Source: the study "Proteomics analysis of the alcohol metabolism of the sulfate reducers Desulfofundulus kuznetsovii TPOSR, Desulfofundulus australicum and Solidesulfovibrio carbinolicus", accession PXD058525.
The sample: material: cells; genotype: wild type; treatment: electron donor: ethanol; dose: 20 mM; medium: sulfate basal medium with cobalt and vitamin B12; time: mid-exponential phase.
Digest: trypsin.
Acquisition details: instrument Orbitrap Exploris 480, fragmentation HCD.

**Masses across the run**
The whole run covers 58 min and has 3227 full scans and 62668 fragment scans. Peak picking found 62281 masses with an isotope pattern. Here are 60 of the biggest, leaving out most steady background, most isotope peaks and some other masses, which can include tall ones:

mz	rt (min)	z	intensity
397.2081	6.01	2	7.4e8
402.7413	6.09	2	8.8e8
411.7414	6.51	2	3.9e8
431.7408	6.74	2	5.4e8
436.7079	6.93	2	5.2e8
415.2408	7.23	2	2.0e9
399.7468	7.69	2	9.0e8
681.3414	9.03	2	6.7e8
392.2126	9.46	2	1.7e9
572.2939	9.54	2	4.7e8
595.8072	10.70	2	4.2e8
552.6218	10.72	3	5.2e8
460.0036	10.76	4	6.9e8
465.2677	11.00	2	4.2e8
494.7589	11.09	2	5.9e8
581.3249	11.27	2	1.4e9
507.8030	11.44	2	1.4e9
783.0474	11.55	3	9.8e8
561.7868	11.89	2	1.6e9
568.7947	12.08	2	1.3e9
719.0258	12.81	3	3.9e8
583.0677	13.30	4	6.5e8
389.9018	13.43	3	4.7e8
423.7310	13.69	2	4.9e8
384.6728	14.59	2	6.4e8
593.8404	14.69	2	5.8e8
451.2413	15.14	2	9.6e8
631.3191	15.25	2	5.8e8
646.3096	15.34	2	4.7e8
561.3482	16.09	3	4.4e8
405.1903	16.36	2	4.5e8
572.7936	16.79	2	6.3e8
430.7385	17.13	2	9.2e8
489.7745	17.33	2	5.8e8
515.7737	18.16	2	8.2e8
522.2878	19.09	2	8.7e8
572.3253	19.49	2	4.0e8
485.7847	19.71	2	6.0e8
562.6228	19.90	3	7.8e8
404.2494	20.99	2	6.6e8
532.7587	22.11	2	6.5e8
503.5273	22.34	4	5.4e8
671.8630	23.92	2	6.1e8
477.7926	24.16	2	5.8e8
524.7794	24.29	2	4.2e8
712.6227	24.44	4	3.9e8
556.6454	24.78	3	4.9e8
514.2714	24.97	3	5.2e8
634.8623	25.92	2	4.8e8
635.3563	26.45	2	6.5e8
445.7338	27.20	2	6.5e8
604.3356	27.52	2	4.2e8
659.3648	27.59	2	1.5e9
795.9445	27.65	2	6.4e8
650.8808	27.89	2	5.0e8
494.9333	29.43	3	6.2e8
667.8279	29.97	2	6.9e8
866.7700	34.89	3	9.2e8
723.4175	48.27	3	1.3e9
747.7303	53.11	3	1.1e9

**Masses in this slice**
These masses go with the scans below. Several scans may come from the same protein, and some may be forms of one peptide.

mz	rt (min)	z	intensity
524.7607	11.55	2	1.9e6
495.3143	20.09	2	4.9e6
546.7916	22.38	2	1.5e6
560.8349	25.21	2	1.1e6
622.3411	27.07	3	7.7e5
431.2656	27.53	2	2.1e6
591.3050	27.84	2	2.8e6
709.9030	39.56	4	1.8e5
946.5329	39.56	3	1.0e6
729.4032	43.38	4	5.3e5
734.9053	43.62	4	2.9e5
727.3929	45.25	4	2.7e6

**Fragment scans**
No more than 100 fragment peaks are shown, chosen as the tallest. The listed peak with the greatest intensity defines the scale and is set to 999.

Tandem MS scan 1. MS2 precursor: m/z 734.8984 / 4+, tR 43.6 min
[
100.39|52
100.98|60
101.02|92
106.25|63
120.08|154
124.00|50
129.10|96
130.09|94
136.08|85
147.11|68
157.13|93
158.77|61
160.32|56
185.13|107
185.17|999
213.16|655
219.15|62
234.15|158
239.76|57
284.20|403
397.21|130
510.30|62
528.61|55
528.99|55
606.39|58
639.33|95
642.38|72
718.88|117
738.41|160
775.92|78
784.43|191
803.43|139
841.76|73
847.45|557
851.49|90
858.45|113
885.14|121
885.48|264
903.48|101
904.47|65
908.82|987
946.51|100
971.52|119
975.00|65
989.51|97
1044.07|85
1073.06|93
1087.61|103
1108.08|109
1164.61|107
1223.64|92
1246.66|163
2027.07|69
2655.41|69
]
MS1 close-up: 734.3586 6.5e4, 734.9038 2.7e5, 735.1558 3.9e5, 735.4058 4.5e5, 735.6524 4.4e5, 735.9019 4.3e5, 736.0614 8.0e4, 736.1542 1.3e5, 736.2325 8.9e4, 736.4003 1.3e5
Best match: VIALPTREDVQFPINEQLIVELYSK, carrying a sodium ion in place of a proton (+21.982 Da) at an undetermined site (0.90)
Assigned peaks:
imm F 120.08
y1-H2O 129.10
y1-NH3 130.09
imm Y 136.08
y1 147.11
int IA-CO 157.13
int IA 185.13
a2 185.17
b2 213.16
y2 234.15
b3 284.20
y3 397.21
y4 510.30
y5 639.33
y6 738.41
y13-NH3^2 775.92
y13^2 784.43
y21^3 847.45
y7 851.49
y22^3 885.14
y22^3 M+1 885.48
y23^3 908.82
y24^3 946.51
y16^2 971.52

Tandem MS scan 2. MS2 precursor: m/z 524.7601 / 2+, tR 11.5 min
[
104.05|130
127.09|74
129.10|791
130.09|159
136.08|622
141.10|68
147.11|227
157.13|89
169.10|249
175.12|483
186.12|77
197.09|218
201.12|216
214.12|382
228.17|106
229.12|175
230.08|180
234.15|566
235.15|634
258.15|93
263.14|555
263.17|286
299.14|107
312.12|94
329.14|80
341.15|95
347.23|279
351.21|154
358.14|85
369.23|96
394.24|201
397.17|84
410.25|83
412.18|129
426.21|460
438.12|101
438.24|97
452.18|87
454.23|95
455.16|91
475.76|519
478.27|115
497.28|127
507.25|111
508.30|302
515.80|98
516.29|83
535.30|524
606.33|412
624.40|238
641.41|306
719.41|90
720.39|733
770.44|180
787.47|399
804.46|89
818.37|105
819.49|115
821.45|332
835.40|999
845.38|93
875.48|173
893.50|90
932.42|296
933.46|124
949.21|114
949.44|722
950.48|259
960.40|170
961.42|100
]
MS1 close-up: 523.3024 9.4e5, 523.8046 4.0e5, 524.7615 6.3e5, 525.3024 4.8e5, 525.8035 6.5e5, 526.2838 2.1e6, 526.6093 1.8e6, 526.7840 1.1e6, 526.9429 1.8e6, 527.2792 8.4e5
Best match: VNDNAGMLSK (0.99)
Assigned peaks:
imm M 104.05
y1-H2O 129.10
y1-NH3 130.09
y1 147.11
a2 186.12
b2-NH3 197.09
b2 214.12
y2 234.15
b3-NH3 312.12
b3 329.14
y3 347.23
int DNAG 358.14
y4 478.27
y5 535.30
y6 606.33
y8-NH3 818.37
y8 835.40
y9-NH3 932.42
y9 949.44

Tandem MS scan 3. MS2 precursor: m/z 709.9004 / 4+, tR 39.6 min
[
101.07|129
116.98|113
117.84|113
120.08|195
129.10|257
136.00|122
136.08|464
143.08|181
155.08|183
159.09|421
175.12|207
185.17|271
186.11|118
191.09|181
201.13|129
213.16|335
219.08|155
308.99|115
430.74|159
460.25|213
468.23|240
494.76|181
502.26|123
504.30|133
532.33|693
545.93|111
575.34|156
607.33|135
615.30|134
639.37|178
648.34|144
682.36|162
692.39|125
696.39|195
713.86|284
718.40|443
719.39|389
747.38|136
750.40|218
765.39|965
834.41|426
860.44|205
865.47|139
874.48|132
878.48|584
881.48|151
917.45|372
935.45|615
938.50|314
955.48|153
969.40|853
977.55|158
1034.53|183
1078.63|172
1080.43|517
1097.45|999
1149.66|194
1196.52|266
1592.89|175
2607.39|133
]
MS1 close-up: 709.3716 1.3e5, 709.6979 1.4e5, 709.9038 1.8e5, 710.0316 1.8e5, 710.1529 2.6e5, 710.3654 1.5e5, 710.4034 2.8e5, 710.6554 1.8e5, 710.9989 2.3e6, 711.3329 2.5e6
Best match: VLVLREPAEAAQLSDPGLVLGTFGEVR (0.90)
Assigned peaks:
imm Q 101.07
imm F 120.08
y1 175.12
a2 185.17
b2 213.16
y8-H2O^2 430.74
y4 460.25
b9^2 504.30
b11^2 575.34
y5 607.33
b12^2 639.37
y7-H2O 747.38
y7 765.39
b17-NH3^2 865.47
y8 878.48
y9 977.55
b10 1078.63
b11 1149.66
b15 1592.89
y25-NH3 2607.39

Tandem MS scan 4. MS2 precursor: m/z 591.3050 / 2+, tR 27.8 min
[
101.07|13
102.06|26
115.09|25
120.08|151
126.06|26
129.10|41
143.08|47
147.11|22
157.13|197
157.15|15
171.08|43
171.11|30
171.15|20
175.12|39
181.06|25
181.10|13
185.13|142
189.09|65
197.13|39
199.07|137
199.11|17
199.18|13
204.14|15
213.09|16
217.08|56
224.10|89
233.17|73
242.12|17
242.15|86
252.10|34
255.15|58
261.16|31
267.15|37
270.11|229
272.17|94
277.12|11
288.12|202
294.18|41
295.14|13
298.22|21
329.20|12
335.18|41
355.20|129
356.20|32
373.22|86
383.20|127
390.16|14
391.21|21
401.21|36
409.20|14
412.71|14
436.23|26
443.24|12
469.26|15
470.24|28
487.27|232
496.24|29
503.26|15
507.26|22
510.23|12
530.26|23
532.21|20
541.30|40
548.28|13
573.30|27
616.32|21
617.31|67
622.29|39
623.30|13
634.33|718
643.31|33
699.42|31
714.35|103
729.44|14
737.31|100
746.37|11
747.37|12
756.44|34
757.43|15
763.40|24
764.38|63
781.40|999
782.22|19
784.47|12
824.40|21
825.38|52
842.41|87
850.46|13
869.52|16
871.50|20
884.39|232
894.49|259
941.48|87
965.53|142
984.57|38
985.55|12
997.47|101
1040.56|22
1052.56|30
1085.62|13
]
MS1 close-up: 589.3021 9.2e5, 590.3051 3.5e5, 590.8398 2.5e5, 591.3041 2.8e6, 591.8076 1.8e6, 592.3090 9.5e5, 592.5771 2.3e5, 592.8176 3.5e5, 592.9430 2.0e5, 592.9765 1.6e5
Best match: ESALFFNTPR (0.99)
Assigned peaks:
a1 102.06
imm F 120.08
int TP-CO 171.11
y1 175.12
int TP-H2O 181.10
a2 189.09
b2-H2O 199.07
int TP 199.11
b2 217.08
int LF-CO 233.17
y2-NH3 255.15
int LF 261.16
int FF-CO 267.15
b3-H2O 270.11
y2 272.17
b3 288.12
int FF 295.14
y3-NH3 356.20
y3 373.22
b4-H2O 383.20
y6^2 391.21
b4 401.21
y4-H2O 469.26
y4-NH3 470.24
y4 487.27
int FFNT 510.23
b5-H2O 530.26
b5 548.28
y5-H2O 616.32
y5-NH3 617.31
y5 634.33
y6-H2O 763.40
y6-NH3 764.38
y6 781.40
y7 894.49
y8 965.53
y9 1052.56
Further peaks fit a co-eluting peptide: ALIFDDATMGK [z=2] - y1 147.11, b2 185.13, y2 204.14, b3 298.22, y3 335.18, y4 436.23, y5 507.26, y6 622.29, y7 737.31, y8 884.39, y9 997.47

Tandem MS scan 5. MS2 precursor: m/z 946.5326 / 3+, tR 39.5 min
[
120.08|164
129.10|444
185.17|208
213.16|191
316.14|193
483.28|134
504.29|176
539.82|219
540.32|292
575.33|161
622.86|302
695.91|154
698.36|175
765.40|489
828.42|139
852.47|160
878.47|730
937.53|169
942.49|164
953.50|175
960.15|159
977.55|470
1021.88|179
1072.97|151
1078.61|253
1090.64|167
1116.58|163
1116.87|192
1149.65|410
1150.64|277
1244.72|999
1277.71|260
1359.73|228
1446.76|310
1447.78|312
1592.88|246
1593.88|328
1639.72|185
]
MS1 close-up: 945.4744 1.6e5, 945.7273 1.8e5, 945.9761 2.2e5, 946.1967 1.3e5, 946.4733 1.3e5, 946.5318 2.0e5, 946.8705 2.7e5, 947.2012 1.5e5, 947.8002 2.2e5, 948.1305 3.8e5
Best match: VLVLREPAEAAQLSDPGLVLGTFGEVR isolated at M+1 (0.90)
Assigned peaks:
imm F 120.08
a2 185.17
b2 213.16
b9^2 504.29
b10^2 539.82
b11^2 575.33
y12^2 622.86
b13^2 695.91
y7 765.40
y8 878.47
y9 977.55
b10 1078.61
y10 1090.64
b11 1149.65
y12 1244.72
b12 1277.71
y13 1359.73
y14 1446.76
b15 1592.88
b15 M+1 1593.88

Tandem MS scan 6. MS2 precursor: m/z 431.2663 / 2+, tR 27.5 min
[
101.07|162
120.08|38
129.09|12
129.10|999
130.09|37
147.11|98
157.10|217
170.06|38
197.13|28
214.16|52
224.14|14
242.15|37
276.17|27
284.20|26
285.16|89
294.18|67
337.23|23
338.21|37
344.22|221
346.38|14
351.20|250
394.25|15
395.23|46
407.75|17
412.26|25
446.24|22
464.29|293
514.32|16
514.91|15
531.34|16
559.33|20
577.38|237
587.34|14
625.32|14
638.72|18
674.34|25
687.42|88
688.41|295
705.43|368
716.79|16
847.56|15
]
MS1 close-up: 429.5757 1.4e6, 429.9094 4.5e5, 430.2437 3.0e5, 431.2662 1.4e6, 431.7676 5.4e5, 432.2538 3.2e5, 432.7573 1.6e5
Best match: GVQILGFK (0.99)
Assigned peaks:
imm Q 101.07
imm F 120.08
a2 129.10
y1-NH3 130.09
y1 147.11
b2 157.10
int QI-CO 214.16
int QI 242.15
y2-H2O 276.17
int ILG 284.20
b3 285.16
y2 294.18
y3 351.20
int QILG 412.26
y4 464.29
y5 577.38
y6-NH3 688.41
y6 705.43

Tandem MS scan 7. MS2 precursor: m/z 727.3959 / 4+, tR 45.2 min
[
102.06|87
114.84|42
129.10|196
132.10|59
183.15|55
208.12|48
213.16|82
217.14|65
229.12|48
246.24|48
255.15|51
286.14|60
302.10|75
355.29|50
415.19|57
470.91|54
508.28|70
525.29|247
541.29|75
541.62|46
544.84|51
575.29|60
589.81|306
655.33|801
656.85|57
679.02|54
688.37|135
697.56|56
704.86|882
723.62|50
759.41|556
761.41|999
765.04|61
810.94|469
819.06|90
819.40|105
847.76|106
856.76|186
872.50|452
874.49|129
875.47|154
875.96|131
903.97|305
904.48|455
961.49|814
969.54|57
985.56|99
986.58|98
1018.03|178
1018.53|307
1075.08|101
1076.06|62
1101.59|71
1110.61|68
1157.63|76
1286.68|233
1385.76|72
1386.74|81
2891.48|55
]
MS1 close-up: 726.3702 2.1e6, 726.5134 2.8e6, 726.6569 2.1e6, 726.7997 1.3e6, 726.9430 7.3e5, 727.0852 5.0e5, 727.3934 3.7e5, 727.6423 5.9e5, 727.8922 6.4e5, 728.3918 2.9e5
Best match: KLSDMLALLDGEVLVMEGGREHAVAPR (0.90)
Assigned peaks:
imm E 102.06
int VL 213.16
int LD 229.12
y2-NH3 255.15
int LDG 286.14
int DGE 302.10
int LDGE 415.19
y10^2 525.29
b5 575.29
y11^2 589.81
y12^2 655.33
y19^3 679.02
b6 688.37
y13^2 704.86
b7 759.41
y14^2 761.41
y15^2 810.94
b8 872.50
y16^2 875.47
y17^2 903.97
y17^2 M+1 904.48
y18^2 961.49
y19^2 1018.03
y19^2 M+1 1018.53
b11 1157.63
b12 1286.68

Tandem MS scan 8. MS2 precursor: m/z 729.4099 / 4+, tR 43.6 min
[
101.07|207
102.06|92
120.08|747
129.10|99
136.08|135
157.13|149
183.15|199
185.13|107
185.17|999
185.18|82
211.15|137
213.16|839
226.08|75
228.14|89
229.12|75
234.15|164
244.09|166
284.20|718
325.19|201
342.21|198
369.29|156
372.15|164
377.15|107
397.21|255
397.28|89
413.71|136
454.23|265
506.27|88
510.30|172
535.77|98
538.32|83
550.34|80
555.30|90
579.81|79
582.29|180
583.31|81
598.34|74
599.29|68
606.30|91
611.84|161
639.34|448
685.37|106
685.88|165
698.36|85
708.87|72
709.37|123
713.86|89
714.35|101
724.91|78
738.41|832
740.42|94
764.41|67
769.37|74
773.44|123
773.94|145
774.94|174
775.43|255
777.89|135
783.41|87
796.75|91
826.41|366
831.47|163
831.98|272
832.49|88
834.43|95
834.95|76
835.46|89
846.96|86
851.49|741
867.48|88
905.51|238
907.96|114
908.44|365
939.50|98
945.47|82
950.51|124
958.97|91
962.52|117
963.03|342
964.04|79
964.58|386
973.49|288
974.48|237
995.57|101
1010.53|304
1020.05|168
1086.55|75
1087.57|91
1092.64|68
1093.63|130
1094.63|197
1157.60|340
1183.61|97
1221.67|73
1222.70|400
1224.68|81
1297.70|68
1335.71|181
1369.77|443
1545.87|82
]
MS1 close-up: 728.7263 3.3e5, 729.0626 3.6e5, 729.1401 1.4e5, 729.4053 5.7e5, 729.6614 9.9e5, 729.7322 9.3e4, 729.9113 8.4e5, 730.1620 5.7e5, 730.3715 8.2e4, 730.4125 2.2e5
Compared with scan 1, this peptide measures about 21.95 Da lighter. The peaks in common include scan 1's b2, b3, y2, y3, y4, y5, y6 and y7. Shifted by that mass, divided by the ion's charge: that scan's y13^2 to 773.44.
Best match: VIALPTREDVQFPINEQLIVELYSK (0.99)
Assigned peaks:
imm Q 101.07
imm E 102.06
imm F 120.08
y1-H2O 129.10
imm Y 136.08
int IA-CO 157.13
int LP-CO 183.15
int IA 185.13
a2 185.17
int LP 211.15
b2 213.16
int NE-H2O 226.08
int VQ 228.14
int VE 229.12
y2 234.15
int NE 244.09
b3 284.20
int PIN 325.19
int IVE 342.21
a4 369.29
int NEQ 372.15
y3 397.21
b4 397.28
int PINE 454.23
y4 510.30
y9-NH3^2 538.32
int PINEQ 582.29
b11^2 611.84
y5 639.34
b12^2 685.37
b12^2 M+1 685.88
y12^2 724.91
y6 738.41
y13-H2O^2 764.41
y13^2 773.44
y13^2 M+1 773.94
y14^2 846.96
y7 851.49
y8 964.58
b9 995.57
y9 1092.64
b10 1094.63
y10 1221.67
b11 1222.70
y11 1335.71
b12 1369.77
y13 1545.87

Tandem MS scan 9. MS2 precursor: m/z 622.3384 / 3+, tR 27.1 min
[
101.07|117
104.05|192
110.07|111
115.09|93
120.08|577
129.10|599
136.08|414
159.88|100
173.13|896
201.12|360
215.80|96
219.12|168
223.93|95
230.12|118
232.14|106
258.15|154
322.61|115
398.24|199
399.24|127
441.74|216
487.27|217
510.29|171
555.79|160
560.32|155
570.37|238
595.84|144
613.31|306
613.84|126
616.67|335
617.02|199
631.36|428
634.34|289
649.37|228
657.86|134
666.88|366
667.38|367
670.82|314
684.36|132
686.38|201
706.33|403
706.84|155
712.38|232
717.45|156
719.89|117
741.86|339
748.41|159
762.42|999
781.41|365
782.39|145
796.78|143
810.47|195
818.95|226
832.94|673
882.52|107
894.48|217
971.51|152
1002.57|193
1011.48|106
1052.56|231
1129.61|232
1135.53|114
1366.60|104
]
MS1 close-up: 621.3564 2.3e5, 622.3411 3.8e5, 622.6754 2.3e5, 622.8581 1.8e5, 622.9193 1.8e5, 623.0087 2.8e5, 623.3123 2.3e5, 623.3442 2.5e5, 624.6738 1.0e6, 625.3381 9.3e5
Against scan 4, this peptide measures about 683.40 Da heavier. Recurring here: scan 4's y4, y5, y6, y7 and y9. Shifted by that mass: scan 4's b3 to 971.51 (b11 here).
Best match: TVGAVAGKESALFFNTPR (0.90)
Assigned peaks:
imm F 120.08
a2 173.13
b2 201.12
b3 258.15
b10-H2O^2 441.74
y4 487.27
precursor-NH3^3 616.67
y5 634.34
b8-NH3 667.38
y6 781.41
y16^2 832.94
y7 894.48
b11 971.51
y9 1052.56

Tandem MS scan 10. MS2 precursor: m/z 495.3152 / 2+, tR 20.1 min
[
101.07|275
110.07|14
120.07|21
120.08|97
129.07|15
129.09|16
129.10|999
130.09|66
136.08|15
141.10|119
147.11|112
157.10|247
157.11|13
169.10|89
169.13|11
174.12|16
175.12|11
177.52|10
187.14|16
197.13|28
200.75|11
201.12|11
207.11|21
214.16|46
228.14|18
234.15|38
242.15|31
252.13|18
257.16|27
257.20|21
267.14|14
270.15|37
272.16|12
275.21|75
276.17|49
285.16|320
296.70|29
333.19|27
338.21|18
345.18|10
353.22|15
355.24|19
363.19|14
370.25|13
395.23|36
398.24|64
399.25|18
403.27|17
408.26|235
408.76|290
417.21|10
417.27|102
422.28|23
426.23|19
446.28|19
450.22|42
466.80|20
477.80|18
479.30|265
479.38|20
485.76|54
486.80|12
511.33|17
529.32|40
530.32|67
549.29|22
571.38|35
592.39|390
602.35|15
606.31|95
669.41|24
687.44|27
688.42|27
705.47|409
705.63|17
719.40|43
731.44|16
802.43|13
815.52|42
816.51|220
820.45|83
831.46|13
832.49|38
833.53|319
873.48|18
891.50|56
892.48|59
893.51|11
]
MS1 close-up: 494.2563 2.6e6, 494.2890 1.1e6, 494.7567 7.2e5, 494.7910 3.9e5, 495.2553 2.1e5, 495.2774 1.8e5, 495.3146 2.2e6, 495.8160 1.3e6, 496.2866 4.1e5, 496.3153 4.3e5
Relative to scan 6, this peptide measures about 128.10 Da heavier. Recurring here: that scan's b2, b3 and y1. Shifted by that mass: scan 6's y2 to 422.28 (y3 here), y3 to 479.30 (y4 here), y4 to 592.39 (y5 here), y5 to 705.47 (y6 here), y6 to 833.53 (y7 here).
Best match: GVQILGFKK (0.99)
Assigned peaks:
imm Q 101.07
imm F 120.08
a2 129.10
y1-NH3 130.09
y1 147.11
b2 157.10
int QI-CO 214.16
int VQ 228.14
int QI 242.15
a3 257.16
y2-H2O 257.20
y2 275.21
int FK 276.17
b3 285.16
y5^2 296.70
int GFK 333.19
int QIL 355.24
a4 370.25
b4 398.24
y7-NH3^2 408.76
y7^2 417.27
y3 422.28
int LGFK 446.28
y8^2 466.80
y4 479.30
precursor-NH3^2 486.80
b5 511.33
y5 592.39
y6 705.47
y7-NH3 816.51
y7 833.53

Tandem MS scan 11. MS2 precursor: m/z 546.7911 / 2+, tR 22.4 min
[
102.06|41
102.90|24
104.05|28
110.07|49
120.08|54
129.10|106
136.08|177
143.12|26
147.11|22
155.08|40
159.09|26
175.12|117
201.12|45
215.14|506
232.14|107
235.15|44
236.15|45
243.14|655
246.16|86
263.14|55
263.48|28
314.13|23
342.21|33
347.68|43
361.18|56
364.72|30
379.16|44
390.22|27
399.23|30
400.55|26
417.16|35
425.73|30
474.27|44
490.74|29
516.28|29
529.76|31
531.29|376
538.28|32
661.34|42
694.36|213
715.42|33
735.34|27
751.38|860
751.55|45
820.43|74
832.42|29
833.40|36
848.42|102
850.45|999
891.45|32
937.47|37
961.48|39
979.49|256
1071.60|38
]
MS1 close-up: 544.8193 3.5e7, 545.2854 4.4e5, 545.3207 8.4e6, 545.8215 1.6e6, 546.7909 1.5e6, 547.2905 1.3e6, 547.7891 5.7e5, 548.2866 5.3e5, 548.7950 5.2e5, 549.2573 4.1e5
Best match: IEVGYGLEGR (0.99)
Assigned peaks:
imm E 102.06
imm Y 136.08
y1 175.12
a2 215.14
y2 232.14
b2 243.14
b3 342.21
y6^2 347.68
y3 361.18
b4 399.23
y8^2 425.73
y4 474.27
y5 531.29
precursor-NH3^2 538.28
y6 694.36
y7 751.38
y8 850.45
y9-H2O 961.48
y9 979.49

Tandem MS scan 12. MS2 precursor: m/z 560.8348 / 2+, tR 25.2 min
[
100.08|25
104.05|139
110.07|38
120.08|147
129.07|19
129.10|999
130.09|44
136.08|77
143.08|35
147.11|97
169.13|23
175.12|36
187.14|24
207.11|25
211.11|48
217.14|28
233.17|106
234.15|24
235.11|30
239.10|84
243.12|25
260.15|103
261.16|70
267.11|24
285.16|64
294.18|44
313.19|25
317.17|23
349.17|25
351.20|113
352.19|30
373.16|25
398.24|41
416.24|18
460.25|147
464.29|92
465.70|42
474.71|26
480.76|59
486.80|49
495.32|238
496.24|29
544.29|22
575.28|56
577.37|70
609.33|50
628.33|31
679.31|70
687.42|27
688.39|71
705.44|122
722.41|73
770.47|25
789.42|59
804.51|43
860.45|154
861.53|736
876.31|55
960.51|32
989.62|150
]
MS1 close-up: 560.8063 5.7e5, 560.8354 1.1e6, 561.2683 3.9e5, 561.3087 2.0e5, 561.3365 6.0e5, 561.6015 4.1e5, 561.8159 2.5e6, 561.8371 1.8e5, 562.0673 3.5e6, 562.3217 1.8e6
Against scan 6, the neutral mass is about 259.14 Da heavier. Shared peaks include scan 6's y1, y2, y3, y4, y5 and y6. Moved by the same mass: that scan's b2 to 416.24 (b4 here), b3 to 544.29 (b5 here).
Best match: MKGVQILGFK (0.99)
Assigned peaks:
imm M 104.05
imm F 120.08
y1-H2O 129.10
y1-NH3 130.09
y1 147.11
b2-NH3 243.12
b2 260.15
int GVQ 285.16
y2 294.18
b3 317.17
y3 351.20
int GVQI 398.24
b4 416.24
y4 464.29
y9-NH3^2 486.80
y9^2 495.32
b5 544.29
y5 577.37
y6-NH3 688.39
y6 705.44
b7 770.47
y7 804.51
y8 861.53
y9 989.62
Further peaks fit a co-eluting peptide: LFATLDPTSR [z=2] - y1 175.12, b2 261.16, y4 460.25, y5 575.28, y7 789.42, y8 860.45

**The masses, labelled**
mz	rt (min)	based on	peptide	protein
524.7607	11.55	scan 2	VNDNAGMLSK	Methanol dehydrogenase (A0A4P6HKT2)
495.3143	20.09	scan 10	GVQILGFKK	Molybdopterin-guanine dinucleotide biosynthesis protein MobB (A0A4P6HQI0)
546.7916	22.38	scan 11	IEVGYGLEGR	Methanol dehydrogenase (A0A4P6HKT2)
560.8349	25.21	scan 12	MKGVQILGFK	Molybdopterin-guanine dinucleotide biosynthesis protein MobB (A0A4P6HQI0)
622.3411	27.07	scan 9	TVGAVAGKESALFFNTPR	Molybdopterin-guanine dinucleotide biosynthesis protein MobB (A0A4P6HQI0)
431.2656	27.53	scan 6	GVQILGFK	Molybdopterin-guanine dinucleotide biosynthesis protein MobB (A0A4P6HQI0)
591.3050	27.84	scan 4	ESALFFNTPR	Molybdopterin-guanine dinucleotide biosynthesis protein MobB (A0A4P6HQI0)
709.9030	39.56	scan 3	VLVLREPAEAAQLSDPGLVLGTFGEVR	Molybdopterin-guanine dinucleotide biosynthesis protein MobB (A0A4P6HQI0)
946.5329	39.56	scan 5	VLVLREPAEAAQLSDPGLVLGTFGEVR isolated at M+1	Molybdopterin-guanine dinucleotide biosynthesis protein MobB (A0A4P6HQI0)
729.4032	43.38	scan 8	VIALPTREDVQFPINEQLIVELYSK	rpsD
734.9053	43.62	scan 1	VIALPTREDVQFPINEQLIVELYSK with a sodium ion in place of a proton (+21.982 Da) (unlocalised)	rpsD
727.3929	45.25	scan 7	KLSDMLALLDGEVLVMEGGREHAVAPR	Molybdopterin-guanine dinucleotide biosynthesis protein MobB (A0A4P6HQI0)

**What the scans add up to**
- Scans 2 and 11: 2 peptides of Methanol dehydrogenase (C3Y92_07785, A0A4P6HKT2, Solidesulfovibrio carbinolicus). These scans cover residues 38-47 and 116-125 of its 286 residues.
- Scans 3, 4, 5, 6, 7, 9, 10 and 12: 7 peptides of Molybdopterin-guanine dinucleotide biosynthesis protein MobB (C3Y92_14780, A0A4P6HQI0, Solidesulfovibrio carbinolicus). These scans cover residues 1-11 and 59-130 of its 234 residues.